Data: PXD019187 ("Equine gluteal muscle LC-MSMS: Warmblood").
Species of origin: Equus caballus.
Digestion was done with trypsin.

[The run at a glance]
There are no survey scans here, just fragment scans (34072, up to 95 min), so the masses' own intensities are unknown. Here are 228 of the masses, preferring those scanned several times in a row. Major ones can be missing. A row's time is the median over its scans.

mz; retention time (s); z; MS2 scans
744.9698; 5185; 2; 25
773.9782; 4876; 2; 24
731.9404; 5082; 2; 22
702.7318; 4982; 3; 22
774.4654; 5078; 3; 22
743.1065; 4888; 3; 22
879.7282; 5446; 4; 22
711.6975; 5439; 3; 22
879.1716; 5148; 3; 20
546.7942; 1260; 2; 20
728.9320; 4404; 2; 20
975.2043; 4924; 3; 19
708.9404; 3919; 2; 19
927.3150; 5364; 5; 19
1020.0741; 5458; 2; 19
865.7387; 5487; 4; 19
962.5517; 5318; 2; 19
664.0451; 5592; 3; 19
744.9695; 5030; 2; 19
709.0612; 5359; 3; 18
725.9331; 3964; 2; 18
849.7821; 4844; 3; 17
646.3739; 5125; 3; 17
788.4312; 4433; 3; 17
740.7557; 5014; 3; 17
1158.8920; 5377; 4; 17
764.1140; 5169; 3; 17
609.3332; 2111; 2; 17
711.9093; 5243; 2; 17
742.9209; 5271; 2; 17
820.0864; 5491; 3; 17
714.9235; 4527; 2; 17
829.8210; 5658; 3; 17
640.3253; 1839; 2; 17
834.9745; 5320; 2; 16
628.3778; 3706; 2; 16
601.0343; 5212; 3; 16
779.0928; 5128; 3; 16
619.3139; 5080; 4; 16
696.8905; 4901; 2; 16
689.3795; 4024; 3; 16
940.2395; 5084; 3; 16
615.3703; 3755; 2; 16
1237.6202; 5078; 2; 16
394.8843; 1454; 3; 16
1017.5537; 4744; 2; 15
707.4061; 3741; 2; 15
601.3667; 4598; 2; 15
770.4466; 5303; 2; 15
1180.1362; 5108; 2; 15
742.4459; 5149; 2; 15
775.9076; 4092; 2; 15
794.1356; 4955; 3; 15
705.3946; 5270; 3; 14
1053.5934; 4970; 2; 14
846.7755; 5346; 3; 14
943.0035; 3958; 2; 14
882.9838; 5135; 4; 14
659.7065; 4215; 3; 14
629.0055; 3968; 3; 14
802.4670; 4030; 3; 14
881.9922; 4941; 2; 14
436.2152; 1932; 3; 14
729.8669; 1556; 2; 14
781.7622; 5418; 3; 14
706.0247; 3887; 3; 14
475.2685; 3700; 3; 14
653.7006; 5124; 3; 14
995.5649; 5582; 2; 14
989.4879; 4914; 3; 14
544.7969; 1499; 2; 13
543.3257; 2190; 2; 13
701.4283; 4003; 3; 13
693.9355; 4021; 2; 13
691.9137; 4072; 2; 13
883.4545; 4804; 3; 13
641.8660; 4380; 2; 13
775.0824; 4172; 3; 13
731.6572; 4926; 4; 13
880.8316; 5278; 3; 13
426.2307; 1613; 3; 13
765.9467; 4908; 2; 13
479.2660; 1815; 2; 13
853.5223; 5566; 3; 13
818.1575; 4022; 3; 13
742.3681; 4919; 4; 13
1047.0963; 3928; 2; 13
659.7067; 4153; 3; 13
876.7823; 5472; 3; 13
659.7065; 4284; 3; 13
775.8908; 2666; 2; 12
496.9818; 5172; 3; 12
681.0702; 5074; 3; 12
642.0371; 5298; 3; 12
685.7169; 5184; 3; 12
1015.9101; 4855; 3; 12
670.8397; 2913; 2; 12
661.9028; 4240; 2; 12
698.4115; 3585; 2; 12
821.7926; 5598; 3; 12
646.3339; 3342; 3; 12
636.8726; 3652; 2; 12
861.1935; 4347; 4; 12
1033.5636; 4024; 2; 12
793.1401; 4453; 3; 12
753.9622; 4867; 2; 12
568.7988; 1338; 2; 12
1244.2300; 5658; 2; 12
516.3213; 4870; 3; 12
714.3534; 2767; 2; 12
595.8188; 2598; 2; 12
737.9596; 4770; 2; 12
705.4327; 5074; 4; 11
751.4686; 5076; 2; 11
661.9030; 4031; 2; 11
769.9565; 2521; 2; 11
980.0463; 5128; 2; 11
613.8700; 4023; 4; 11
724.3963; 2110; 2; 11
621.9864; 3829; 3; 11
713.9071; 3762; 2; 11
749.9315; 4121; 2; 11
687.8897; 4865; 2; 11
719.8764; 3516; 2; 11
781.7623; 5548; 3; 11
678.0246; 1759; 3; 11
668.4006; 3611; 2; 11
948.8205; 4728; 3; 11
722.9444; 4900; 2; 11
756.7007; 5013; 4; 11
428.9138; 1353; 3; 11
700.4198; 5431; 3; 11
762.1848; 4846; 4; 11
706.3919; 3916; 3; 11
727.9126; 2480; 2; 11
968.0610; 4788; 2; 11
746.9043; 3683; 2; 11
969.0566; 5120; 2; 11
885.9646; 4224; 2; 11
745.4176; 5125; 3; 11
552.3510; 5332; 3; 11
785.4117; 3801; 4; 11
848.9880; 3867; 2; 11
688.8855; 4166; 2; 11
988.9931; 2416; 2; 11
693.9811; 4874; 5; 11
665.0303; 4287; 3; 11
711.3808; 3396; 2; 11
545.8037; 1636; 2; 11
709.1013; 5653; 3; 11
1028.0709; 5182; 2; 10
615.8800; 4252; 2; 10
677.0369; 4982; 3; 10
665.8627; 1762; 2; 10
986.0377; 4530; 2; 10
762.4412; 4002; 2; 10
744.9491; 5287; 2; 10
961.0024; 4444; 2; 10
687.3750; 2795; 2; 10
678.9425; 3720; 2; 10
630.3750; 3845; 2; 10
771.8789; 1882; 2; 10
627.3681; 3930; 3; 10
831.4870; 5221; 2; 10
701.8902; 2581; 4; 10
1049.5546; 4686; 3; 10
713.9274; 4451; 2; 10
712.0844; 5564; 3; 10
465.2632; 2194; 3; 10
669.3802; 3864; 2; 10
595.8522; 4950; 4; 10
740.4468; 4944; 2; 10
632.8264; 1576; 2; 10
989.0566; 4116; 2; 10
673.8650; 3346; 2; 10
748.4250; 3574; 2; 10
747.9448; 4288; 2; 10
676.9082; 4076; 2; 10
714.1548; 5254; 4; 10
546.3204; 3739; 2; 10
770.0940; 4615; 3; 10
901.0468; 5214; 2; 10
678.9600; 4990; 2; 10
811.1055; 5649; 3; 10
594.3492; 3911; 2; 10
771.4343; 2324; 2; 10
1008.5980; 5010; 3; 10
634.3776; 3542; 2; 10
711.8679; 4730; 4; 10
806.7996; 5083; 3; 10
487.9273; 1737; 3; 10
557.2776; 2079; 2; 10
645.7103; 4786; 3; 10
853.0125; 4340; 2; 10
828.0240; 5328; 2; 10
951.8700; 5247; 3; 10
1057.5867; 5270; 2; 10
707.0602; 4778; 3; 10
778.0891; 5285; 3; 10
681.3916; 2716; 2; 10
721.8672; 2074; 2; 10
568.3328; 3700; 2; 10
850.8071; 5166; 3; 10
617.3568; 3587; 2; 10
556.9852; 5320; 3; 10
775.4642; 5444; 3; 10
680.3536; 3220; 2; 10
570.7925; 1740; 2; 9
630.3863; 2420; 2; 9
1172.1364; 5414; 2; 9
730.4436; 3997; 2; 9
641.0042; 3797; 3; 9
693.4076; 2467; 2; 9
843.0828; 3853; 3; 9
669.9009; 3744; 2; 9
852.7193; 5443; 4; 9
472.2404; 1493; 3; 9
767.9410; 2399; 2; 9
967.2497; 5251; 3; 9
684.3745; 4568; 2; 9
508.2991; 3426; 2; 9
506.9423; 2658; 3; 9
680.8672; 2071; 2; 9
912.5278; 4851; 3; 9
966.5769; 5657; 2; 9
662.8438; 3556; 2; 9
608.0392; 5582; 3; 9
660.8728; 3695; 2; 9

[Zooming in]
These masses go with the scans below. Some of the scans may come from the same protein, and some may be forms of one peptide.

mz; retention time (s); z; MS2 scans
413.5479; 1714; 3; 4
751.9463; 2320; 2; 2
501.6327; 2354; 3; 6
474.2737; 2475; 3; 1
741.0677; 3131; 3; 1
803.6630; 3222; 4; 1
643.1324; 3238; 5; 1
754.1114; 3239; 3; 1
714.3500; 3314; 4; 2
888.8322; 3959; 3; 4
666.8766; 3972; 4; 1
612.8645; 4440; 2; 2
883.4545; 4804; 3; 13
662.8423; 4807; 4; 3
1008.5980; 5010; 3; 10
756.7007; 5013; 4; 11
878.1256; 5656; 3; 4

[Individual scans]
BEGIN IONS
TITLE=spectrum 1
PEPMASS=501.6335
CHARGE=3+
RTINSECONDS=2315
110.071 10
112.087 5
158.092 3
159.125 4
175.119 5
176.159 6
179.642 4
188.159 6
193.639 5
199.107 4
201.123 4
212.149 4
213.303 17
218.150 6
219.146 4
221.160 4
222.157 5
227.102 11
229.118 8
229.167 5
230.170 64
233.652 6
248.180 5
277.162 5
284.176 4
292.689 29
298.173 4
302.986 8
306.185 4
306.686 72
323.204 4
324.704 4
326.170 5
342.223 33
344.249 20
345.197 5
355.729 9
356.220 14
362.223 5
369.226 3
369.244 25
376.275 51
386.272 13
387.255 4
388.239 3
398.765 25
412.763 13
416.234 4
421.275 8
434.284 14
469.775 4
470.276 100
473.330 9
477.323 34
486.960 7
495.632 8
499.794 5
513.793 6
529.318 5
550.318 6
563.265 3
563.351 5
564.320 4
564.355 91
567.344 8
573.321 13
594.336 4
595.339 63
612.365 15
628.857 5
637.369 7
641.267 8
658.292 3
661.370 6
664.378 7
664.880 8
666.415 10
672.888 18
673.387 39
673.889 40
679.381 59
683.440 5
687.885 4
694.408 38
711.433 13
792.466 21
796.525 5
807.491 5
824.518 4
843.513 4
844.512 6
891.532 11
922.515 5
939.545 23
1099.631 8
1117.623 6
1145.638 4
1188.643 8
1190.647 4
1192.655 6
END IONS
Potential peptides: {"(tmt)-RPEVLDSTK(tmt)": 0.99}
Annotated peaks: imm(R-NH3) at 112.087, b1 2+ at 193.639, int PE-CO at 199.107, int EV-CO at 201.123, int PE at 227.102, int EV at 229.118, cleaved tag at 230.170, b2-NH3 2+ at 233.652, b3-NH3 2+ at 298.173, b3 2+ at 306.686, int PEV at 326.170, b4 2+ at 356.220, y1 at 376.275, b1 at 386.272, b5 2+ at 412.763, b6 2+ at 470.276, y2 at 477.323, precursor-H2O 3+ at 495.632, b7 2+ at 513.793, y8-H2O 2+ at 550.318, b8 2+ at 564.320, y3 at 564.355, b3-NH3 at 595.339, b3 at 612.365, y4-H2O at 661.370, y4 at 679.381, a4 at 683.440, b4-NH3 at 694.408, b4 at 711.433, y5 at 792.466, a5 at 796.525, b5-NH3 at 807.491, b5 at 824.518, y6 at 891.532, b6-NH3 at 922.515, b6 at 939.545, y8 at 1117.623

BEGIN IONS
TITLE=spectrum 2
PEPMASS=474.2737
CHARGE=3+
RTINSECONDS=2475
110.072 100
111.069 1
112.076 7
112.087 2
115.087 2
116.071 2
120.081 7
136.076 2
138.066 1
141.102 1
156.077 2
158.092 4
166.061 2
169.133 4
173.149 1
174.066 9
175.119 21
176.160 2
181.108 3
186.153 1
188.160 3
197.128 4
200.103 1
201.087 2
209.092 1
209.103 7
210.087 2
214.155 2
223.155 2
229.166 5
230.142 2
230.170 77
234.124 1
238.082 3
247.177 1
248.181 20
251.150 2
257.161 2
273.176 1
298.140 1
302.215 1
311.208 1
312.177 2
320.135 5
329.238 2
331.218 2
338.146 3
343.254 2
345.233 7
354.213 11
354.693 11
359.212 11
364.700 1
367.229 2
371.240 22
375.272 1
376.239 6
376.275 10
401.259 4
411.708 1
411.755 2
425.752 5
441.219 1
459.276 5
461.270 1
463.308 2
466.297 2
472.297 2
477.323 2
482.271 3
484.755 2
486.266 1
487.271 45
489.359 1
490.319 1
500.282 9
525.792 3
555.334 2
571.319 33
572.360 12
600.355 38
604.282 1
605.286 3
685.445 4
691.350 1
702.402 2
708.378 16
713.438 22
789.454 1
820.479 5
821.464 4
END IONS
Potential peptides: {"(tmt)-EQLLHAEPVR": 0.99}
Annotated peaks: imm(H) at 110.072, imm(R-NH3) at 112.087, y1-NH3 at 158.092, int PV-CO at 169.133, y1 at 175.119, int HA-CO at 181.108, int PV at 197.128, int AE at 201.087, int HA at 209.103, int LH-CO at 223.155, cleaved tag at 230.170, int LH at 251.150, y2-NH3 at 257.161, int AEP at 298.140, int HAE-H2O at 320.135, a1 at 331.218, int HAE at 338.146, y3-NH3 at 354.213, y6 2+ at 354.693, b1 at 359.212, y3 at 371.240, b5 2+ at 425.752, a2 at 459.276, b6 2+ at 461.270, y4-H2O at 482.271, b2 at 487.271, y4 at 500.282, b7 2+ at 525.792, y5 at 571.319, a3 at 572.360, b3 at 600.355, a4 at 685.445, y6-NH3 at 691.350, y6 at 708.378, b4 at 713.438, y7 at 821.464

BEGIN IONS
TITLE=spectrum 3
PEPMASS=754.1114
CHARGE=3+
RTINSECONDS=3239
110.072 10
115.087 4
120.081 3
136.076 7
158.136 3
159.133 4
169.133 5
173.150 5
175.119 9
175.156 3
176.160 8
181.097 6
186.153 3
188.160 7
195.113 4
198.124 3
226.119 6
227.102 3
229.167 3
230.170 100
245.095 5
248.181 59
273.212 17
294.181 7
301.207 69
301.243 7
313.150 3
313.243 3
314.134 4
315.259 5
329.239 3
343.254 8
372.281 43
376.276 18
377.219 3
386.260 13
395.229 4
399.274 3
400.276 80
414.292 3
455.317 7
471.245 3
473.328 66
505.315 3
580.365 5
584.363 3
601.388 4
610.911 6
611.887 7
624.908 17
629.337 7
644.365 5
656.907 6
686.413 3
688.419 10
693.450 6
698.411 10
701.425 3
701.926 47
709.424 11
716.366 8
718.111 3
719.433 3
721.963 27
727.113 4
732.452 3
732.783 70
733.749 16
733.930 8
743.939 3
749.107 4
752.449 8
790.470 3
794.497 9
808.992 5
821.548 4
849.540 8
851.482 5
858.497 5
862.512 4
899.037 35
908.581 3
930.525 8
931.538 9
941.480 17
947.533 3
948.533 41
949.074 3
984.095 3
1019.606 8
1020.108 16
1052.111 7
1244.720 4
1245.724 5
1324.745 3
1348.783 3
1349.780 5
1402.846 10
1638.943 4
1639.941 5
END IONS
Potential peptides: {"(tmt)-AVPM(ox)LTPK(tmt)PYSQPK(tmt)": 0.99}
Annotated peaks: imm(Y) at 136.076, cleaved tag at 230.170, a1 at 273.212, b1 at 301.207, int SQP at 313.150, a2 at 372.281, y1 at 376.276, b2 at 400.276, y2-H2O at 455.317, y2 at 473.328, b4-CH4SO at 580.365, y3-NH3 at 584.363, y3 at 601.388, b4 at 644.365, b8 2+ at 656.907, y4 at 688.419, b5-CH4SO at 693.450, y8 2+ at 701.926, precursor-CH4SO 3+ at 732.783, y9-NH3 2+ at 743.939, y9 2+ at 752.449, b6-CH4SO at 794.497, y10 2+ at 808.992, y5 at 851.482, b6 at 858.497, y6-H2O at 930.525, y6 at 948.533, y8 at 1402.846

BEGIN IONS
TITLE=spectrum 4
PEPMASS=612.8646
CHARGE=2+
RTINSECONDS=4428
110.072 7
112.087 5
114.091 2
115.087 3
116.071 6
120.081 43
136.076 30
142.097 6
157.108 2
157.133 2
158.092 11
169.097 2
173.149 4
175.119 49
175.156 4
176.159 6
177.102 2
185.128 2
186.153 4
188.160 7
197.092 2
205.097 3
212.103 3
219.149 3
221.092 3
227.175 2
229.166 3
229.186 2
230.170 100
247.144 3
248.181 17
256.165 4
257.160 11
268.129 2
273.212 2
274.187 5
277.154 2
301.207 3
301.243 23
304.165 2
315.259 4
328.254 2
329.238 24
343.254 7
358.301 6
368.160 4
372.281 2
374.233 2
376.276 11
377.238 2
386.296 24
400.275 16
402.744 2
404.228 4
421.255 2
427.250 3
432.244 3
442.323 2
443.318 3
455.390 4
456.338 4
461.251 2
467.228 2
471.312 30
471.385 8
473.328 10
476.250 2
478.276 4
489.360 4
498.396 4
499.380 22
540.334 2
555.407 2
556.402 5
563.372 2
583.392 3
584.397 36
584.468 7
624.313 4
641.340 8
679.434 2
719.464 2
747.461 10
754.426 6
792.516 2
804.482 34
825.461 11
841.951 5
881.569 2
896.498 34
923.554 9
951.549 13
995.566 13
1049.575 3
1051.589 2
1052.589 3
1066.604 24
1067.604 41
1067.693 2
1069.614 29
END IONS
Potential peptides: {"(tmt)-VAALYGFVR": 0.99}
Annotated peaks: imm(R-NH3) at 112.087, imm(F) at 120.081, imm(Y) at 136.076, y1-H2O at 157.108, int AL-CO at 157.133, y1-NH3 at 158.092, y1 at 175.119, int GF-CO at 177.102, int AL at 185.128, int GF at 205.097, int FV-CO at 219.149, int YG at 221.092, cleaved tag at 230.170, int FV at 247.144, int AAL at 256.165, y2-NH3 at 257.160, y2 at 274.187, int LY at 277.154, a1 at 301.243, int GFV at 304.165, b1 at 329.238, int YGF at 368.160, a2 at 372.281, b2 at 400.275, y3-NH3 at 404.228, y3 at 421.255, a3 at 443.318, y4-NH3 at 461.251, int YGFV at 467.228, b3 at 471.312, y4 at 478.276, a4 at 556.402, b4 at 584.397, y5-NH3 at 624.313, y5 at 641.340, a5 at 719.464, b5 at 747.461, y6 at 754.426, b6 at 804.482, y7 at 825.461, y8 at 896.498, a7 at 923.554, b7 at 951.549

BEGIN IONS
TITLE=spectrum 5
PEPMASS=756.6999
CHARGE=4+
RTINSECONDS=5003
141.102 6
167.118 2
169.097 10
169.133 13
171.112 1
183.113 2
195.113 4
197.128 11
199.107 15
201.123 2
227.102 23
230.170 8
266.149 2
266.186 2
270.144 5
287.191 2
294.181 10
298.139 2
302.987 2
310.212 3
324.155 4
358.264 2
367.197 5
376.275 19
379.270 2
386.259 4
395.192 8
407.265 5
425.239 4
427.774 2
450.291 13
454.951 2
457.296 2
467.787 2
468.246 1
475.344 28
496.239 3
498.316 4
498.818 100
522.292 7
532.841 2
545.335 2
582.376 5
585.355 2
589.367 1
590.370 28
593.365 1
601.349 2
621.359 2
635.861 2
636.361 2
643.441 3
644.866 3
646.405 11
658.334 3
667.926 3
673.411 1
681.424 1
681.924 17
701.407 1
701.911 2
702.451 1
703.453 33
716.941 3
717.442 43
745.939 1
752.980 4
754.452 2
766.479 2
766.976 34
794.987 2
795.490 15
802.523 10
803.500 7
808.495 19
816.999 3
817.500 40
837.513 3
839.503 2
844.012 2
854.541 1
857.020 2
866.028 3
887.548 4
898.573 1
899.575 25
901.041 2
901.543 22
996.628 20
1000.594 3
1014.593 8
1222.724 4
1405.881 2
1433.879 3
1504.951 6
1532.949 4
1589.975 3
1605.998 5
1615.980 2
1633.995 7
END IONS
Potential peptides: {"(tmt)-GVAGALRPLVQAAVTPAPEPPVLDVK(tmt)": 0.99}
Annotated peaks: int PA-CO at 141.102, int PP-CO at 167.118, int PA at 169.097, int PV-CO at 169.133, int VA at 171.112, int VT-H2O at 183.113, int PP at 195.113, int PV at 197.128, int TP at 199.107, int VT at 201.123, int PE at 227.102, cleaved tag at 230.170, int PAP at 266.149, int TPA at 270.144, b1 at 287.191, int PPV at 294.181, int APE at 298.139, int PLV at 310.212, int PEP at 324.155, a2 at 358.264, int TPAP at 367.197, y1 at 376.275, b2 at 386.259, int PAPE at 395.192, int PPVL at 407.265, int PVLD at 425.239, b7 2+ at 427.774, y6 2+ at 450.291, b3 at 457.296, b8-NH3 2+ at 467.787, y2 at 475.344, y7 2+ at 498.818, int PPVLD at 522.292, b9 2+ at 532.841, b10 2+ at 582.376, b5 at 585.355, y3 at 590.370, int PPVLDV at 621.359, b11 2+ at 646.405, b12-NH3 2+ at 673.411, b12 2+ at 681.924, y4 at 703.453, b13 2+ at 717.442, b14 2+ at 766.976, y5 at 802.523, b15-H2O 2+ at 808.495, b15 2+ at 817.500, b7 at 854.541, b16-H2O 2+ at 857.020, b16 2+ at 866.028, y6 at 899.575, b17 2+ at 901.543, y7 at 996.628, b19 2+ at 1014.593, y9 at 1222.724, a13 at 1405.881, b13 at 1433.879, a14 at 1504.951, b14 at 1532.949, a15 at 1605.998, b15-H2O at 1615.980, b15 at 1633.995

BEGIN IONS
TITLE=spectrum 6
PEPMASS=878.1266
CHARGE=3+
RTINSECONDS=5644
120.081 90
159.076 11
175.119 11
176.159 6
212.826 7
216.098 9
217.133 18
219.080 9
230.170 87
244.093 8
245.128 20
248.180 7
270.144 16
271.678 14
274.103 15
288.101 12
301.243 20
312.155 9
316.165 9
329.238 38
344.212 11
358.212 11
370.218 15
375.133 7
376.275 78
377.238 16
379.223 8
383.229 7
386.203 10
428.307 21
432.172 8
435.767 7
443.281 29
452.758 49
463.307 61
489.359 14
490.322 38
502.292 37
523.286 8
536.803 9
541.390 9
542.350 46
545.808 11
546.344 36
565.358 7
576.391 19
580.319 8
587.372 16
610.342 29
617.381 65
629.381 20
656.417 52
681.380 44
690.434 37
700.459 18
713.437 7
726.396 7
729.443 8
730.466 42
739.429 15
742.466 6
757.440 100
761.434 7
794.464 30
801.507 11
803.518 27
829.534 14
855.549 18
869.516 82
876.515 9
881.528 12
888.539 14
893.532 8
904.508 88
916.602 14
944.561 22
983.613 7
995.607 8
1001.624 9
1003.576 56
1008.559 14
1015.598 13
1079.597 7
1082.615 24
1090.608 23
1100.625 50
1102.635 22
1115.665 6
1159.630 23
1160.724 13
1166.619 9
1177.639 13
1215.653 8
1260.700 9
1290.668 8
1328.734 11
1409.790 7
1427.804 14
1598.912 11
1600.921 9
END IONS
Potential peptides: {"(tmt)-NVVSQFVSSMSASADVLAM(ox)SK(tmt)": 0.99}
Annotated peaks: imm(F) at 120.081, cleaved tag at 230.170, int SAD at 274.103, b1 at 344.212, y1 at 376.275, b2 at 443.281, y2 at 463.307, b3 at 542.350, y3-CH4SO at 546.344, y3 at 610.342, y4-CH4SO at 617.381, b4 at 629.381, y4 at 681.380, a5 at 729.443, y5-CH4SO at 730.466, b5-H2O at 739.429, b5 at 757.440, y5 at 794.464, y6-CH4SO at 829.534, a6 at 876.515, y6 at 893.532, b6 at 904.508, y7-CH4SO at 944.561, b7 at 1003.576, y7 at 1008.559, y8-CH4SO at 1015.598, y8 at 1079.597, b8 at 1090.608, y9-CH4SO at 1102.635, b9-H2O at 1159.630, y9 at 1166.619, b9 at 1177.639, y11-CH4SO at 1260.700, b10-H2O at 1290.668

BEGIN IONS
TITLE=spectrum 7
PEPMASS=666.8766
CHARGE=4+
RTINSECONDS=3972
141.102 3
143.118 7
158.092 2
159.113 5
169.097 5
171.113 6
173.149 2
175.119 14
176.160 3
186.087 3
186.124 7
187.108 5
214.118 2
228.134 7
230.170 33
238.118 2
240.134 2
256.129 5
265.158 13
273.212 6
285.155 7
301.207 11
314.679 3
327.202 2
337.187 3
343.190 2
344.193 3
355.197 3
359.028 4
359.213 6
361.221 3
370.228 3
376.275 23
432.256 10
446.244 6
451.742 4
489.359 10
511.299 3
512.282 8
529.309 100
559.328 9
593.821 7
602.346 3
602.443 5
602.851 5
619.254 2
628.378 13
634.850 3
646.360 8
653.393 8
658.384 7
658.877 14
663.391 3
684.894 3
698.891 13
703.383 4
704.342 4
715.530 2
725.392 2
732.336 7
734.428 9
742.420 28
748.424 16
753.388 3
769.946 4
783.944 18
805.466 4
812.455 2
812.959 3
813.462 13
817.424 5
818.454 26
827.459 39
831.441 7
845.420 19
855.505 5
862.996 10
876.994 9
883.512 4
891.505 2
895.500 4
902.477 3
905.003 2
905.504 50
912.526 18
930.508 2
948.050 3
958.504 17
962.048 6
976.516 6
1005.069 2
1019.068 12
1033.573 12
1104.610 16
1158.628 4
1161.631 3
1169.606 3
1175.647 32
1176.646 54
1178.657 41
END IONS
Potential peptides: {"(tmt)-ESLSGQAAGRPLVASVGLNVPASVR": 0.99}
Annotated peaks: int PA-CO at 141.102, int VA-CO at 143.118, y1-NH3 at 158.092, int SV-CO at 159.113, int PA at 169.097, int VA at 171.113, y1 at 175.119, int GQ at 186.087, int NV-CO at 186.124, int SV at 187.108, int NV at 214.118, int LN at 228.134, cleaved tag at 230.170, int PAS-H2O at 238.118, int PAS at 256.129, y5 2+ at 265.158, int GLN at 285.155, int LNV at 327.202, y3-NH3 at 344.193, int VPAS at 355.197, b1 at 359.213, y3 at 361.221, y4 at 432.256, b2 at 446.244, y5-H2O at 511.299, y5-NH3 at 512.282, y5 at 529.309, b3 at 559.328, b10 2+ at 593.821, y6 at 628.378, b4 at 646.360, b12 2+ at 698.891, b5 at 703.383, y7-NH3 at 725.392, y7 at 742.420, b13 2+ at 748.424, b14 2+ at 783.944, b15-H2O 2+ at 818.454, b15 2+ at 827.459, b6 at 831.441, y8 at 855.505, b16 2+ at 876.994, y9-NH3 at 895.500, b7 at 902.477, b17 2+ at 905.504, y9 at 912.526, b18 2+ at 962.048, b19 2+ at 1019.068, b10-NH3 at 1169.606

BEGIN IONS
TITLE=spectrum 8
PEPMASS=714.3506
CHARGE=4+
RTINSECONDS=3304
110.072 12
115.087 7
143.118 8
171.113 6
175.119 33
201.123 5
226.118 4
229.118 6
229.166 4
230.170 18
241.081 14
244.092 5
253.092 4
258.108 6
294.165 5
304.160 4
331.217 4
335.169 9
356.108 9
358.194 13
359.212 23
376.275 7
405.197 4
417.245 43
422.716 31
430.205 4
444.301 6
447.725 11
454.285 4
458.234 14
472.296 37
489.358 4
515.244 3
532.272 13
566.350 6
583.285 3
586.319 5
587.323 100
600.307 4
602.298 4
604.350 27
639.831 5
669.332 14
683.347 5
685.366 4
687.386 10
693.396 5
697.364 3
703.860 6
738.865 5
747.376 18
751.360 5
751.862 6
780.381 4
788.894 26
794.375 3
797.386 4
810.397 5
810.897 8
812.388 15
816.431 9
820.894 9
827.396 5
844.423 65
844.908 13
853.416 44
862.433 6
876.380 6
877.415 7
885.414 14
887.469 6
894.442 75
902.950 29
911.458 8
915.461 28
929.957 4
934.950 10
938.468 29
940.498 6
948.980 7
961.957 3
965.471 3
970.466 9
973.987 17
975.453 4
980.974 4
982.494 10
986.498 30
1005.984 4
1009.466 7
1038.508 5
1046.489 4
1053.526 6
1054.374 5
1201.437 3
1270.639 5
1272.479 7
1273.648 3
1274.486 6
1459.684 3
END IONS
Potential peptides: {"(tmt)-EIDQEAAVEM(ox)SQLRDPQHDLER": 0.99}
Annotated peaks: imm(H) at 110.072, int AV-CO at 143.118, int AV at 171.113, y1 at 175.119, int ID-CO at 201.123, int PQ at 226.118, int ID at 229.118, cleaved tag at 230.170, int DQ at 244.092, int HD at 253.092, int QE at 258.108, y2 at 304.160, a1 at 331.217, y5 2+ at 335.169, b1 at 359.212, y3 at 417.245, a2 at 444.301, y7 2+ at 447.725, b2-H2O at 454.285, b2 at 472.296, y4-NH3 at 515.244, y4 at 532.272, y9 2+ at 583.285, b3 at 587.323, y10 2+ at 639.831, y5 at 669.332, y11 2+ at 703.860, y12-NH3 2+ at 738.865, y12 2+ at 747.376, y13-CH4SO 2+ at 788.894, y6 at 797.386, a5 at 816.431, y13 2+ at 820.894, b5-NH3 at 827.396, b5 at 844.423, y14-CH4SO 2+ at 853.416, y7-NH3 at 877.415, y14 2+ at 885.414, a6 at 887.469, y7 at 894.442, y15-CH4SO 2+ at 902.950, b6 at 915.461, y15 2+ at 934.950, y16-CH4SO 2+ at 938.468, y16-NH3 2+ at 961.957, y16 2+ at 970.466, y17-CH4SO 2+ at 973.987, b15 2+ at 980.974, b7 at 986.498, y17 2+ at 1005.984, y8 at 1009.466

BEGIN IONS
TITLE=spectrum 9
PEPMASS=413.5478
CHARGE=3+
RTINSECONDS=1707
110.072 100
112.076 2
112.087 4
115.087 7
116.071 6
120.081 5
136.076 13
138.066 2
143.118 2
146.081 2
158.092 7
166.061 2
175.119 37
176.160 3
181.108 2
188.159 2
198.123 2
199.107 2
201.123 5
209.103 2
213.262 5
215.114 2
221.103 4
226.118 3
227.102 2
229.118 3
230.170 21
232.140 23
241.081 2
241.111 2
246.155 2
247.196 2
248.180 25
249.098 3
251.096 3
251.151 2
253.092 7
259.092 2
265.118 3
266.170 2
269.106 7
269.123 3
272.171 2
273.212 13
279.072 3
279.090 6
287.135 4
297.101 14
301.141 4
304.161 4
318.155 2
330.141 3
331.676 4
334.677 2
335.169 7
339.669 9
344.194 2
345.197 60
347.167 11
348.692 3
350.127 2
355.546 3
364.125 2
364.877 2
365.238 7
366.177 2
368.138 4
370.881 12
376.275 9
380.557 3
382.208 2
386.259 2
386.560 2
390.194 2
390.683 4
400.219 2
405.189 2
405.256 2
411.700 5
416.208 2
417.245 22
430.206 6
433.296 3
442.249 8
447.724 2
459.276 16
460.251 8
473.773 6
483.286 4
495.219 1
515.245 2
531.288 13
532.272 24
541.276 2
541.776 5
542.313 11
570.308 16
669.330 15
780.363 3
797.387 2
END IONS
Relative to scan 8, this peptide measures about 1615.75 Da lighter. Recurring here: scan 8's y1, y2, y3, y4, y5, y5 2+, y6 and y7 2+.
Potential peptides: {"(tmt)-DPQHDLER": 0.99}
Annotated peaks: imm(H) at 110.072, imm(R-NH3) at 112.087, y1-NH3 at 158.092, y1 at 175.119, int PQ-CO at 198.123, int DL-CO at 201.123, int PQ at 226.118, int DL at 229.118, cleaved tag at 230.170, int HD at 253.092, y2-NH3 at 287.135, y2 at 304.161, y5 2+ at 335.169, b1 at 345.197, int HDL at 366.177, y6-H2O 2+ at 390.194, y6-NH3 2+ at 390.683, y3-NH3 at 400.219, b5 2+ at 411.700, y3 at 417.245, b2 at 442.249, y7 2+ at 447.724, int HDLE at 495.219, y4-NH3 at 515.245, y4 at 532.272, a3 at 542.313, b3 at 570.308, y5 at 669.330, y6-NH3 at 780.363, y6 at 797.387

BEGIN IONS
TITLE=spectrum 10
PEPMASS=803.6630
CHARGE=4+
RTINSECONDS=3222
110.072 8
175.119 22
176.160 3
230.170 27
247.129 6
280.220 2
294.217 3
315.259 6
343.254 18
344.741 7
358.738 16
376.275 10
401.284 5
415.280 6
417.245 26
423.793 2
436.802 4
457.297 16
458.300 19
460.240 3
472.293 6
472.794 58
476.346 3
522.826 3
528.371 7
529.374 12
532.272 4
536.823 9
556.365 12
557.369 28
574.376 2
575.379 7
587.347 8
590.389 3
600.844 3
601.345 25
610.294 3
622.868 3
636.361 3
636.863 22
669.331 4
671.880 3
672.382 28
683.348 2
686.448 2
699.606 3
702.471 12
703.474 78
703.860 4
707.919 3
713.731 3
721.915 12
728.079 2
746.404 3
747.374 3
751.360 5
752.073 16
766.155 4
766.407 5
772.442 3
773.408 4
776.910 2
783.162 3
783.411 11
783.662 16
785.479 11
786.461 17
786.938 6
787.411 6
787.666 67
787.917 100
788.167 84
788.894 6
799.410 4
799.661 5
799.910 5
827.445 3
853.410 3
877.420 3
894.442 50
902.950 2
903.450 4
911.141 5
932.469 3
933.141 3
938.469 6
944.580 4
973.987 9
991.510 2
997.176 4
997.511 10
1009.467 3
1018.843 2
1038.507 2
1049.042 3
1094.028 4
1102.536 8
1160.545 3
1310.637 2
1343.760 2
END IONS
Against scan 8, this peptide measures about 357.25 Da heavier. Recurring here: scan 8's y1, y3, y4, y5, y7, y8, y11 2+ and y12 2+. Shifted by that mass: that scan's b3 to 944.580 (b4 here), b7 to 1343.760 (b8 here).
Potential peptides: {"(tmt)-K(tmt)EIDQEAAVEM(ox)SQLRDPQHDLER": 0.99}
Annotated peaks: imm(H) at 110.072, y1 at 175.119, cleaved tag at 230.170, b1 2+ at 294.217, b2 2+ at 358.738, b3 2+ at 415.280, y3 at 417.245, b4 2+ at 472.794, y4 at 532.272, b5 2+ at 536.823, b6 2+ at 601.345, b7 2+ at 636.863, y5 at 669.331, b8 2+ at 672.382, y11 2+ at 703.860, b9 2+ at 721.915, y12 2+ at 747.374, b16 3+ at 773.408, precursor-CH4SO 4+ at 787.666, precursor-CH4SO 4+ isotope at 787.917, precursor-CH4SO 4+ 2nd isotope at 788.167, precursor-NH3 4+ at 799.410, precursor-NH3 4+ isotope at 799.661, precursor-NH3 4+ 2nd isotope at 799.910, y7-NH3 at 877.420, y7 at 894.442, b20 3+ at 932.469, b4 at 944.580, y8 at 1009.467, b8 at 1343.760

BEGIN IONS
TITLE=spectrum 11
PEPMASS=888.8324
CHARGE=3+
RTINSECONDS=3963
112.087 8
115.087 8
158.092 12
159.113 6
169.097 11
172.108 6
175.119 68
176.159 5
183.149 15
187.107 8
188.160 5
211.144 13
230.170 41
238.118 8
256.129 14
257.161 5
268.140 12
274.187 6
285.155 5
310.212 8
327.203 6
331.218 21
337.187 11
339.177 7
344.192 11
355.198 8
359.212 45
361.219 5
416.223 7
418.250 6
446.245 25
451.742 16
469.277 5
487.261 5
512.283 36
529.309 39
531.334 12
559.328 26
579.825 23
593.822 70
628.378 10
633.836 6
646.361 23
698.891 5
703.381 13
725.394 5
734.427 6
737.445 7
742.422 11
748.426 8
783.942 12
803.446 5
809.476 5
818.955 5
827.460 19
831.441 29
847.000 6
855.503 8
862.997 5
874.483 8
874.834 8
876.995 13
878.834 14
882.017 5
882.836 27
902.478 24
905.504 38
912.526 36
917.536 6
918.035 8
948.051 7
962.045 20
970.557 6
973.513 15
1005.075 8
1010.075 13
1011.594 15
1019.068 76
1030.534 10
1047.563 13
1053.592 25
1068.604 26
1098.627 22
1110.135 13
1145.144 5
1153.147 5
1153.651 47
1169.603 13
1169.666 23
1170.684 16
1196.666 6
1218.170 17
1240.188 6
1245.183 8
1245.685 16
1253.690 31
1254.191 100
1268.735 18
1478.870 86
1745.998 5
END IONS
Same neutral mass as scan 7, at another charge and at about the same time. The peaks in common include that scan's b19 2+, y1, y3, y5, y6, y7, y8 and y9.
Potential peptides: {"(tmt)-ESLSGQAAGRPLVASVGLNVPASVR": 0.99}
Annotated peaks: imm(R-NH3) at 112.087, y1-NH3 at 158.092, int SV-CO at 159.113, int PA at 169.097, y3-H2O 2+ at 172.108, y1 at 175.119, int PL-CO at 183.149, int SV at 187.107, int PL at 211.144, cleaved tag at 230.170, int PAS-H2O at 238.118, int PAS at 256.129, y2-NH3 at 257.161, y2 at 274.187, int GLN at 285.155, int PLV at 310.212, int LNV at 327.203, a1 at 331.218, y3-NH3 at 344.192, int VPAS at 355.198, b1 at 359.212, y3 at 361.219, a2 at 418.250, b2 at 446.245, y5-NH3 at 512.283, y5 at 529.309, a3 at 531.334, b3 at 559.328, b10 2+ at 593.822, y6 at 628.378, b11-NH3 2+ at 633.836, b4 at 646.361, b12 2+ at 698.891, b5 at 703.381, y7-NH3 at 725.394, y7 at 742.422, b13 2+ at 748.426, b14 2+ at 783.942, a6 at 803.446, y16-NH3 2+ at 809.476, b15 2+ at 827.460, b6 at 831.441, y8 at 855.503, a7 at 874.483, b16 2+ at 876.995, y18 2+ at 882.017, precursor-H2O 3+ at 882.836, b7 at 902.478, b17 2+ at 905.504, y9 at 912.526, y19 2+ at 917.536, y19 2+ isotope at 918.035, b18 2+ at 962.045, b8 at 973.513, y21 2+ at 1010.075, y10 at 1011.594, b19 2+ at 1019.068, b9 at 1030.534, y22 2+ at 1053.592, b20 2+ at 1068.604, y11 at 1098.627, y23 2+ at 1110.135, y24-NH3 2+ at 1145.144, y24 2+ at 1153.651, b10-NH3 at 1169.603, y12 at 1169.666, y13 at 1268.735, y15 at 1478.870, y18-NH3 at 1745.998

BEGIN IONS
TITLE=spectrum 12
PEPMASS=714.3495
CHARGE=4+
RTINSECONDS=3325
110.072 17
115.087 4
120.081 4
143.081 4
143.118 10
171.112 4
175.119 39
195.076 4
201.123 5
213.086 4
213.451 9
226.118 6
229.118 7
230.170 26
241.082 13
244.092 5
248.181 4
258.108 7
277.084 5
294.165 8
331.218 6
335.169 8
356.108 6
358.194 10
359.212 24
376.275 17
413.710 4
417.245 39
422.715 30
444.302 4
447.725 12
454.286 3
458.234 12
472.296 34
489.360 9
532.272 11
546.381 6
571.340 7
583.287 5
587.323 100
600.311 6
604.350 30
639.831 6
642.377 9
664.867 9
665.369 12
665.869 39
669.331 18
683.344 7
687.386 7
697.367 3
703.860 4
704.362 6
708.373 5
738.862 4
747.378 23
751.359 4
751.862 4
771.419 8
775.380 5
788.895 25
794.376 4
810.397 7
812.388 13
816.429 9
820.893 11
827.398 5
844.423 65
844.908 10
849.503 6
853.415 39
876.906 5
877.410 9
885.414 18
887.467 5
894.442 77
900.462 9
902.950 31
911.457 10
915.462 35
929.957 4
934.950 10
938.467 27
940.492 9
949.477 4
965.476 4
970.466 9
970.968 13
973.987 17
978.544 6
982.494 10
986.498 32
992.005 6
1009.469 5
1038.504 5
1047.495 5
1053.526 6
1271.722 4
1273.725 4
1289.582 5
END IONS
The same precursor as scan 8 and at about the same time. The peaks in common include that scan's y9 2+, y10 2+, y11 2+, y12 2+, y13 2+, y14 2+, y15 2+ and y16 2+.
Potential peptides: {"(tmt)-EIDQEAAVEM(ox)SQLRDPQHDLER": 0.99}
Annotated peaks: imm(H) at 110.072, int AA-CO at 115.087, int AA at 143.081, int AV-CO at 143.118, int AV at 171.112, y1 at 175.119, int ID-CO at 201.123, int DP at 213.086, int PQ at 226.118, int ID at 229.118, cleaved tag at 230.170, int DQ at 244.092, int QE at 258.108, int EM(ox) at 277.084, a1 at 331.218, y5 2+ at 335.169, b1 at 359.212, y3 at 417.245, a2 at 444.302, y7 2+ at 447.725, b2-H2O at 454.286, b2 at 472.296, y4 at 532.272, y9 2+ at 583.287, b3 at 587.323, y10 2+ at 639.831, y5 at 669.331, b4-H2O at 697.367, y11 2+ at 703.860, y11 2+ isotope at 704.362, y12-NH3 2+ at 738.862, y12 2+ at 747.378, y13-CH4SO 2+ at 788.895, y13-NH3 2+ at 812.388, a5 at 816.429, y13 2+ at 820.893, b5-NH3 at 827.398, b5 at 844.423, y14-CH4SO 2+ at 853.415, y14-NH3 2+ at 876.906, y7-NH3 at 877.410, y14 2+ at 885.414, a6 at 887.467, y7 at 894.442, y15-CH4SO 2+ at 902.950, b6 at 915.462, y15 2+ at 934.950, y16-CH4SO 2+ at 938.467, y16 2+ at 970.466, y16 2+ isotope at 970.968, b7 at 986.498, y8 at 1009.469

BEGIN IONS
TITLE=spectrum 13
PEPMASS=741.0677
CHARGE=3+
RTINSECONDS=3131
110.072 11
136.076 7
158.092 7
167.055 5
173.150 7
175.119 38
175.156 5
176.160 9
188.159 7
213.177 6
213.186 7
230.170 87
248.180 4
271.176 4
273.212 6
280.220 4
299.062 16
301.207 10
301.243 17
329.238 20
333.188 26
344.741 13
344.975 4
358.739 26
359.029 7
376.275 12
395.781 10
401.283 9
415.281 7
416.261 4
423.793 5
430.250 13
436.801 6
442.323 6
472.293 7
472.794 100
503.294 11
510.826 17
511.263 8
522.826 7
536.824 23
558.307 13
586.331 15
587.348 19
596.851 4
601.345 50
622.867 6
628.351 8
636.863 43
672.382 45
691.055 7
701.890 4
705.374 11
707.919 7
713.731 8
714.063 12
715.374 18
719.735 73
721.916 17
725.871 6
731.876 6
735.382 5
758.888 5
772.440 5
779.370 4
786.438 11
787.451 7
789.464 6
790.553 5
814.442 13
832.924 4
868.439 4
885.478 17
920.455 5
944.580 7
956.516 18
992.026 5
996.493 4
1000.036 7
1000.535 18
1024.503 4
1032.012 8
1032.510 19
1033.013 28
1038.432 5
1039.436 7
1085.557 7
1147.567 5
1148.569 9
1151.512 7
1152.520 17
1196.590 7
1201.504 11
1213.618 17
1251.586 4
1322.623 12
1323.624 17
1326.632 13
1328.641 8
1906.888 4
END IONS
Compared with scan 10, the neutral mass is about 990.44 Da lighter. Recurring here: scan 10's b4, b4 2+, b5 2+, b6 2+, b7 2+, b8 2+, b9 2+ and y1.
Potential peptides: {"(tmt)-K(tmt)EIDQEAAVEM(ox)SQLR": 0.99}
Annotated peaks: y1-NH3 at 158.092, y1 at 175.119, cleaved tag at 230.170, y2-NH3 at 271.176, b2 2+ at 358.739, b3 2+ at 415.281, y3 at 416.261, b4 2+ at 472.794, y4 at 503.294, b5 2+ at 536.824, y5-CH4SO at 586.331, b6 2+ at 601.345, b7-NH3 2+ at 628.351, b7 2+ at 636.863, b8 2+ at 672.382, y6-CH4SO at 715.374, precursor-CH4SO 3+ at 719.735, b9 2+ at 721.916, y6 at 779.370, b10 2+ at 786.438, y7-CH4SO at 814.442, y8-CH4SO at 885.478, b4 at 944.580, y9-CH4SO at 956.516, y10-CH4SO at 1085.557, y11-CH4SO at 1213.618, y12-CH4SO at 1328.641

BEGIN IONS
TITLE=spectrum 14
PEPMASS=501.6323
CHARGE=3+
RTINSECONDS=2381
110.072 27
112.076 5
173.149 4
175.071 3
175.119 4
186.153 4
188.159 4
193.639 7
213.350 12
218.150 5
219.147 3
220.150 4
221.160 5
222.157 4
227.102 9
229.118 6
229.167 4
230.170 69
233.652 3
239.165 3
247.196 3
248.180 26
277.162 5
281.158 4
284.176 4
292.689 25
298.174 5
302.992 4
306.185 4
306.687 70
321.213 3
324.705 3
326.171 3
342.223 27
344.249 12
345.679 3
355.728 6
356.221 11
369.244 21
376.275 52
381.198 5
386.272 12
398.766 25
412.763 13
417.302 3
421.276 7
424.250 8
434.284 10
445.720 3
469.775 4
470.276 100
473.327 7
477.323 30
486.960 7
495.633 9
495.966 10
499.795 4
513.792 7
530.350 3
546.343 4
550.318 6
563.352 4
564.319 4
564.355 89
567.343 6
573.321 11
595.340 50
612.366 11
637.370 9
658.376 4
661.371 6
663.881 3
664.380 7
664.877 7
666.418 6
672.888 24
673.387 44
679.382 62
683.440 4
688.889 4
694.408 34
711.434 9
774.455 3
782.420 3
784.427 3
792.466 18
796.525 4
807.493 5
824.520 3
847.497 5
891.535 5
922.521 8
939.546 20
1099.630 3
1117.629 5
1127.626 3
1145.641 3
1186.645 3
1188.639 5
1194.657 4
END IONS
Same precursor as scan 1. The peaks in common include that scan's b8 2+, y1, y2, y3, y4, y5, y6 and y8.
Potential peptides: {"(tmt)-RPEVLDSTK(tmt)": 0.99}
Annotated peaks: b1 2+ at 193.639, int PE at 227.102, int EV at 229.118, cleaved tag at 230.170, b2-NH3 2+ at 233.652, y2 2+ at 239.165, b3-NH3 2+ at 298.174, b3 2+ at 306.687, int PEV at 326.171, b4 2+ at 356.221, y1 at 376.275, b1 at 386.272, b5 2+ at 412.763, b6 2+ at 470.276, y2 at 477.323, precursor-H2O 3+ at 495.633, precursor-H2O 3+ isotope at 495.966, b7 2+ at 513.792, y3-H2O at 546.343, y8-H2O 2+ at 550.318, b8 2+ at 564.319, y3 at 564.355, b3-NH3 at 595.340, b3 at 612.366, y4-H2O at 661.371, y4 at 679.382, a4 at 683.440, b4-NH3 at 694.408, b4 at 711.434, y5-H2O at 774.455, y5 at 792.466, a5 at 796.525, b5-NH3 at 807.493, b5 at 824.520, y6 at 891.535, b6-NH3 at 922.521, b6 at 939.546, a8 at 1099.630, y8 at 1117.629, b8 at 1127.626

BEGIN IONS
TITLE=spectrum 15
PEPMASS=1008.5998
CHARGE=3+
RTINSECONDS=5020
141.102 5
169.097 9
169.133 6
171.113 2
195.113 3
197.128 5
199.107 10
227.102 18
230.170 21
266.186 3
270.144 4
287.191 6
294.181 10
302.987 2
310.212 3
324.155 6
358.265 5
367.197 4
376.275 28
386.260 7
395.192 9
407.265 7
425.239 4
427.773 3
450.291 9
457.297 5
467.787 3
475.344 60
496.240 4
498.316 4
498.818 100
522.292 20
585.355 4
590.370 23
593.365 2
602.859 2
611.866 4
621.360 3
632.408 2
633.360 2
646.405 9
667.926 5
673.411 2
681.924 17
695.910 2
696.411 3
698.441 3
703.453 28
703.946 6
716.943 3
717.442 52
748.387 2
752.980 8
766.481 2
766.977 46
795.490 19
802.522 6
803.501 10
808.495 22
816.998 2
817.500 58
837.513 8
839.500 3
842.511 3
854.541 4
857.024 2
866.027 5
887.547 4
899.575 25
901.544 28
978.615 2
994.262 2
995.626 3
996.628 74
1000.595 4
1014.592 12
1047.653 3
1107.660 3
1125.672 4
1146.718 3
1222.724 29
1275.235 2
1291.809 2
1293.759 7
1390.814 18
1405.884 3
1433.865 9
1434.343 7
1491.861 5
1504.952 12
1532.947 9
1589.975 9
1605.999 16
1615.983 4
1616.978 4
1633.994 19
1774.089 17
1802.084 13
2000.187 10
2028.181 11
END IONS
Same neutral mass as scan 5, at another charge and at about the same time. Recurring here: that scan's y3, y4, y5, y6, y6 2+, y7, y7 2+ and y9.
Potential peptides: {"(tmt)-GVAGALRPLVQAAVTPAPEPPVLDVK(tmt)": 0.99}
Annotated peaks: int PA-CO at 141.102, int PA at 169.097, int PV-CO at 169.133, int VA at 171.113, int PP at 195.113, int PV at 197.128, int TP at 199.107, int PE at 227.102, cleaved tag at 230.170, int TPA at 270.144, b1 at 287.191, int PPV at 294.181, int PLV at 310.212, int PEP at 324.155, a2 at 358.265, int TPAP at 367.197, y1 at 376.275, b2 at 386.260, int PAPE at 395.192, int PPVL at 407.265, int PVLD at 425.239, b7 2+ at 427.773, y6 2+ at 450.291, b3 at 457.297, b8-NH3 2+ at 467.787, y2 at 475.344, y7 2+ at 498.818, int PPVLD at 522.292, b5 at 585.355, y3 at 590.370, y9-H2O 2+ at 602.859, y9 2+ at 611.866, int PPVLDV at 621.360, int PEPPVL at 633.360, b11 2+ at 646.405, b12-NH3 2+ at 673.411, b12 2+ at 681.924, y11 2+ at 695.910, y11 2+ isotope at 696.411, b6 at 698.441, y4 at 703.453, b13 2+ at 717.442, b14 2+ at 766.977, y5 at 802.522, b15-H2O 2+ at 808.495, b15 2+ at 817.500, b7-NH3 at 837.513, b7 at 854.541, b16-H2O 2+ at 857.024, b16 2+ at 866.027, y6 at 899.575, b17 2+ at 901.544, y7-H2O at 978.615, y7 at 996.628, b19 2+ at 1014.592, b9-NH3 at 1047.653, y8-H2O at 1107.660, y8 at 1125.672, b10-NH3 at 1146.718, y9 at 1222.724, b24 2+ at 1275.235, b11 at 1291.809, y10 at 1293.759, y11 at 1390.814, a13 at 1405.884, b13 at 1433.865, y12 at 1491.861, a14 at 1504.952, b14 at 1532.947, a15 at 1605.999, b15-H2O at 1615.983, b15-NH3 at 1616.978, b15 at 1633.994, a17 at 1774.089, b17 at 1802.084, a19 at 2000.187, b19 at 2028.181

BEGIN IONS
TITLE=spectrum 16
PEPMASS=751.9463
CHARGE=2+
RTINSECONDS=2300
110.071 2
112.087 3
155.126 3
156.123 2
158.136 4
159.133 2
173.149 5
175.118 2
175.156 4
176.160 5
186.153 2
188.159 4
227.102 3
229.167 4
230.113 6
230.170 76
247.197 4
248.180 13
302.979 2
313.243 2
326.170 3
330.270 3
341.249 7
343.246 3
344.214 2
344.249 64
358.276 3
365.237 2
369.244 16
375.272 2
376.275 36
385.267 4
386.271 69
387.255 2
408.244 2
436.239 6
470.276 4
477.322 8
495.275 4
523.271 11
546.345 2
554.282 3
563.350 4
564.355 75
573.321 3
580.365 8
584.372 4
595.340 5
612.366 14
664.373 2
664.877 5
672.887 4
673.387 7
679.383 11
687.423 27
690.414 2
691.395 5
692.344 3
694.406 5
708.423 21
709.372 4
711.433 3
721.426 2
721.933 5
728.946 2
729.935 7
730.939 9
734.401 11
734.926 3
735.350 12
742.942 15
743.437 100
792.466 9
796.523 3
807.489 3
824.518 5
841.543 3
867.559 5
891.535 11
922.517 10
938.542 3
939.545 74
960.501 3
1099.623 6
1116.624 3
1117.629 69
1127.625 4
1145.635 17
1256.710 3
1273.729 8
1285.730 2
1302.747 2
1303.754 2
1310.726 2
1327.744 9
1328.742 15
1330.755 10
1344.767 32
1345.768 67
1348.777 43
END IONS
The same neutral mass as scan 1, at another charge and at about the same time. The peaks in common include scan 1's b6 2+, y1, y2, y3, y4, y5, y6 and y8.
Potential peptides: {"(tmt)-RPEVLDSTK(tmt)": 0.99}
Annotated peaks: imm(R-NH3) at 112.087, int PE at 227.102, cleaved tag at 230.170, int PEV at 326.170, a1 at 358.276, y1 at 376.275, b1 at 386.271, b6 2+ at 470.276, y2 at 477.322, y3-H2O at 546.345, int PEVLD at 554.282, y3 at 564.355, a3 at 584.372, b3-NH3 at 595.340, b3 at 612.366, y4 at 679.383, b4-NH3 at 694.406, b4 at 711.433, precursor-H2O 2+ at 742.942, precursor-NH3 2+ at 743.437, y5 at 792.466, a5 at 796.523, b5-NH3 at 807.489, b5 at 824.518, y6 at 891.535, b6-NH3 at 922.517, b6 at 939.545, y8-H2O at 1099.623, y8 at 1117.629, b8 at 1127.625

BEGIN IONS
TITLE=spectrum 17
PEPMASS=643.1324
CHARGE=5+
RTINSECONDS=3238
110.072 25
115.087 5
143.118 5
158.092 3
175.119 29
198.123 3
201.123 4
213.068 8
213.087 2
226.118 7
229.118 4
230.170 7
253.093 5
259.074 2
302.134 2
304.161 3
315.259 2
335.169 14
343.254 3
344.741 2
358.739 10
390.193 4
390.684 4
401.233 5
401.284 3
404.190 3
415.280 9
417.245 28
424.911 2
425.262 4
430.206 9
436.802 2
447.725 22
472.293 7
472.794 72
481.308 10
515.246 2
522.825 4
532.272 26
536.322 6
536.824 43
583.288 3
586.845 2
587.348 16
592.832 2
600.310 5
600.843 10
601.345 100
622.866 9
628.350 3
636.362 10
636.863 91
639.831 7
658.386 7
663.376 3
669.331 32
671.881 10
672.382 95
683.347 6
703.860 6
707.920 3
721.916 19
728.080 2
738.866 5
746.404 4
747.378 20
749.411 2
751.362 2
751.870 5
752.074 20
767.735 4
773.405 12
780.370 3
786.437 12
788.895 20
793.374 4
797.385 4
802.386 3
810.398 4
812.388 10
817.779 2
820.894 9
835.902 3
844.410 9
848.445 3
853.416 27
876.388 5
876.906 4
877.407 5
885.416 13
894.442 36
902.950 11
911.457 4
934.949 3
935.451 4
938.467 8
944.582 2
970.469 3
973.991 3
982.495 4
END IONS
Same neutral mass as scan 10, at another charge and at about the same time. Recurring here: scan 10's b16 3+, y1, y3, y4, y5, y7, y11 2+ and y12 2+.
Potential peptides: {"(tmt)-K(tmt)EIDQEAAVEM(ox)SQLRDPQHDLER": 0.99}
Annotated peaks: imm(H) at 110.072, y1-NH3 at 158.092, y1 at 175.119, int PQ-CO at 198.123, int ID-CO at 201.123, int DP at 213.087, int PQ at 226.118, int ID at 229.118, cleaved tag at 230.170, int HD at 253.093, y2 at 304.161, y5 2+ at 335.169, b2 2+ at 358.739, y6-H2O 2+ at 390.193, y6-NH3 2+ at 390.684, b3 2+ at 415.280, y3 at 417.245, y7 2+ at 447.725, b4 2+ at 472.794, y4-NH3 at 515.246, y4 at 532.272, b5 2+ at 536.824, y9 2+ at 583.288, b6-NH3 2+ at 592.832, b6 2+ at 601.345, b7-NH3 2+ at 628.350, b7 2+ at 636.863, y10 2+ at 639.831, b8-H2O 2+ at 663.376, y5 at 669.331, b8 2+ at 672.382, y11 2+ at 703.860, b9 2+ at 721.916, y12-NH3 2+ at 738.866, y12 2+ at 747.378, b16 3+ at 773.405, y6-NH3 at 780.370, b10 2+ at 786.437, y13-CH4SO 2+ at 788.895, y6 at 797.385, y13-NH3 2+ at 812.388, y13 2+ at 820.894, b18 3+ at 848.445, y14-CH4SO 2+ at 853.416, y14-NH3 2+ at 876.906, y14-NH3 2+ isotope at 877.407, y14 2+ at 885.416, y7 at 894.442, y15-CH4SO 2+ at 902.950, y15 2+ at 934.949, y15 2+ isotope at 935.451, y16-CH4SO 2+ at 938.467, b4 at 944.582, y16 2+ at 970.469

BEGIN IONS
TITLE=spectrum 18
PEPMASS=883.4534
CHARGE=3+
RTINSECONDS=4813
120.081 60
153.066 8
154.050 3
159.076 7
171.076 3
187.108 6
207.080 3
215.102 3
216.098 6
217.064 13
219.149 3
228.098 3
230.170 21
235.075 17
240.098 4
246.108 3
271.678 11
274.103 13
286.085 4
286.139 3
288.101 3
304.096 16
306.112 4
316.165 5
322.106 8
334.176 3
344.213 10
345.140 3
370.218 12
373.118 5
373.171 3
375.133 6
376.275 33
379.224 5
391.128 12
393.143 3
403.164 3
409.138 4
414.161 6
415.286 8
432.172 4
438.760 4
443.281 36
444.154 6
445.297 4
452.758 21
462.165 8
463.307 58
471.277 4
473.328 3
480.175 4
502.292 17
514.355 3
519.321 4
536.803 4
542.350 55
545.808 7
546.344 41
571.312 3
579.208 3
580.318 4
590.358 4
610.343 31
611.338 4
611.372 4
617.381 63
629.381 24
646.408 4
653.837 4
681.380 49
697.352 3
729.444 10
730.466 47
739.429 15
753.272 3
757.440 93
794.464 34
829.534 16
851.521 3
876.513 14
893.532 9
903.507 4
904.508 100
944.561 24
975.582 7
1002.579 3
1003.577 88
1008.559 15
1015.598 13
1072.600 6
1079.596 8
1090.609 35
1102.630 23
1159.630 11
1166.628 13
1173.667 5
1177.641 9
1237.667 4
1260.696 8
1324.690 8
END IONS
Compared with scan 6, this peptide measures about 15.98 Da heavier. The peaks in common include scan 6's y2, y3, y4, y5, y6, y7, y8 and y9.
Potential peptides: {"(tmt)-NVVSQFVSSM(ox)SASADVLAM(ox)SK(tmt)": 0.99}
Annotated peaks: imm(F) at 120.081, int SA at 159.076, int VS at 187.108, int SM(ox)-CO at 207.080, int DV at 215.102, int SQ at 216.098, int SM(ox)-H2O at 217.064, int SAS-H2O at 228.098, cleaved tag at 230.170, int SM(ox) at 235.075, int SAS at 246.108, int SAD at 274.103, int ADV at 286.139, int M(ox)SA-H2O at 288.101, int SSM(ox)-H2O at 304.096, int M(ox)SA at 306.112, int FVS-H2O at 316.165, int SSM(ox) at 322.106, int FVS at 334.176, b1 at 344.213, int ASAD at 345.140, int SADV at 373.171, y1 at 376.275, int SM(ox)SA at 393.143, int SSM(ox)S at 409.138, a2 at 415.286, y6-NH3 2+ at 438.760, b2 at 443.281, y2-H2O at 445.297, y2 at 463.307, a3 at 514.355, b3 at 542.350, y3-CH4SO at 546.344, y3 at 610.343, b4-H2O at 611.372, y4-CH4SO at 617.381, b4 at 629.381, y4 at 681.380, a5 at 729.444, y5-CH4SO at 730.466, b5-H2O at 739.429, b5 at 757.440, y5 at 794.464, y6-CH4SO at 829.534, y6-NH3 at 876.513, y6 at 893.532, b6 at 904.508, y7-CH4SO at 944.561, a7 at 975.582, b7 at 1003.577, y7 at 1008.559, y8-CH4SO at 1015.598, b8-H2O at 1072.600, y8 at 1079.596, b8 at 1090.609, y9-CH4SO at 1102.630, b9-H2O at 1159.630, y9 at 1166.628, y10-CH4SO at 1173.667, b9 at 1177.641, y10 at 1237.667, y11-CH4SO at 1260.696, precursor 2+ at 1324.690

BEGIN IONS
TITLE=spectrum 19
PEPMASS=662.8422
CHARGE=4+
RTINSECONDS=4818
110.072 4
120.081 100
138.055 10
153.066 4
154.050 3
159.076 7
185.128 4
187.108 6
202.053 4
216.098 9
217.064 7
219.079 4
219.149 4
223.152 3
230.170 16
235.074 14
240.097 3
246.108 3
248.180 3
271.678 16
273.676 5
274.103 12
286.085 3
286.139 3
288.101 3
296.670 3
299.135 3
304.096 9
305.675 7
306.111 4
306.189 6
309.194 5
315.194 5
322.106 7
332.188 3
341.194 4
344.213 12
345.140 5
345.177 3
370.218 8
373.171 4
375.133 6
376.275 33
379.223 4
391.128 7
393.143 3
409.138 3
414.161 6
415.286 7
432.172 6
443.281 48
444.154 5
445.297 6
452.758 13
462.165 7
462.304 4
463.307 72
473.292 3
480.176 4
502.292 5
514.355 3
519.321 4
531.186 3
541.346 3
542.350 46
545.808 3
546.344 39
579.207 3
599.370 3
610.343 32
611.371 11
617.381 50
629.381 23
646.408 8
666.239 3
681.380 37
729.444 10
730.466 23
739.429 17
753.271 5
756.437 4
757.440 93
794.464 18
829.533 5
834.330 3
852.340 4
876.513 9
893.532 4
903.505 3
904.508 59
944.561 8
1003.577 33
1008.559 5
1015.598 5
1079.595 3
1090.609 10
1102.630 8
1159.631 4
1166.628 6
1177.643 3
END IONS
Same neutral mass as scan 18, at another charge and at about the same time. Shared peaks include scan 18's y2, y3, y4, y5, y6, y7, y8 and y9.
Potential peptides: {"(tmt)-NVVSQFVSSM(ox)SASADVLAM(ox)SK(tmt)": 0.99}
Annotated peaks: imm(F) at 120.081, int SA at 159.076, int LA at 185.128, int VS at 187.108, int SQ at 216.098, int SM(ox)-H2O at 217.064, int AM(ox) at 219.079, y2-H2O 2+ at 223.152, cleaved tag at 230.170, int SM(ox) at 235.074, int SAS at 246.108, y3-CH4SO 2+ at 273.676, int SAD at 274.103, int ADV at 286.139, int M(ox)SA-H2O at 288.101, y3-H2O 2+ at 296.670, int SSM(ox)-H2O at 304.096, y3 2+ at 305.675, int M(ox)SA at 306.111, y4-CH4SO 2+ at 309.194, int SSM(ox) at 322.106, y4-H2O 2+ at 332.188, y4 2+ at 341.194, b1 at 344.213, int ASAD at 345.140, int SADV at 373.171, y1 at 376.275, int SM(ox)SA at 393.143, int SSM(ox)S at 409.138, a2 at 415.286, b2 at 443.281, y2-H2O at 445.297, y2 at 463.307, a3 at 514.355, b3 at 542.350, y3-CH4SO at 546.344, y3 at 610.343, b4-H2O at 611.371, y4-CH4SO at 617.381, b4 at 629.381, y4 at 681.380, a5 at 729.444, y5-CH4SO at 730.466, b5-H2O at 739.429, b5 at 757.440, y5 at 794.464, y6-CH4SO at 829.533, y6-NH3 at 876.513, y6 at 893.532, b6 at 904.508, y7-CH4SO at 944.561, b7 at 1003.577, y7 at 1008.559, y8-CH4SO at 1015.598, y8 at 1079.595, b8 at 1090.609, y9-CH4SO at 1102.630, b9-H2O at 1159.631, y9 at 1166.628, b9 at 1177.643

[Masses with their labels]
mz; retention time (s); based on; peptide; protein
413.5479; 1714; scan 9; (tmt)-DPQHDLER; UQCRFS1
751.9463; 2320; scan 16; (tmt)-RPEVLDSTK(tmt); UQCRFS1
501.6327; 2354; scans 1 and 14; (tmt)-RPEVLDSTK(tmt); UQCRFS1
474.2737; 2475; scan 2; (tmt)-EQLLHAEPVR; UBXN6
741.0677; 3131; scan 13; (tmt)-K(tmt)EIDQEAAVEM(ox)SQLR; UQCRFS1
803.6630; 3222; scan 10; (tmt)-K(tmt)EIDQEAAVEM(ox)SQLRDPQHDLER; UQCRFS1
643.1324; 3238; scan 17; (tmt)-K(tmt)EIDQEAAVEM(ox)SQLRDPQHDLER; UQCRFS1
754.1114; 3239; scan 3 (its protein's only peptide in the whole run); (tmt)-AVPM(ox)LTPK(tmt)PYSQPK(tmt); LIMCH1 (rests on one peptide)
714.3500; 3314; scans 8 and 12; (tmt)-EIDQEAAVEM(ox)SQLRDPQHDLER; UQCRFS1
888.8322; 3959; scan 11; (tmt)-ESLSGQAAGRPLVASVGLNVPASVR; UQCRFS1
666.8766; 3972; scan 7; (tmt)-ESLSGQAAGRPLVASVGLNVPASVR; UQCRFS1
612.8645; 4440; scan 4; (tmt)-VAALYGFVR; UBXN6
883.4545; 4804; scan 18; (tmt)-NVVSQFVSSM(ox)SASADVLAM(ox)SK(tmt); UQCRFS1
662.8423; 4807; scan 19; (tmt)-NVVSQFVSSM(ox)SASADVLAM(ox)SK(tmt); UQCRFS1
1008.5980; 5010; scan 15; (tmt)-GVAGALRPLVQAAVTPAPEPPVLDVK(tmt); UQCRFS1
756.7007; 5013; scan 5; (tmt)-GVAGALRPLVQAAVTPAPEPPVLDVK(tmt); UQCRFS1
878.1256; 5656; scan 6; (tmt)-NVVSQFVSSMSASADVLAM(ox)SK(tmt); UQCRFS1

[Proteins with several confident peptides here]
- Scans 1, 5, 6, 7, 8, 9, 10, 11, 12, 13, 14, 15, 16, 17, 18 and 19: 8 peptides of Cytochrome b-c1 complex subunit Rieske, mitochondrial (UQCRFS1, F6QGE9). These scans cover residues 21-46, 53-77, 93-101, 131-151 and 182-204 of its 274 residues.
- Scans 2 and 4: 2 peptides of UBX domain-containing protein 6 (UBXN6, A0A9L0T903). These scans cover residues 258-267 and 359-367 of its 505 residues.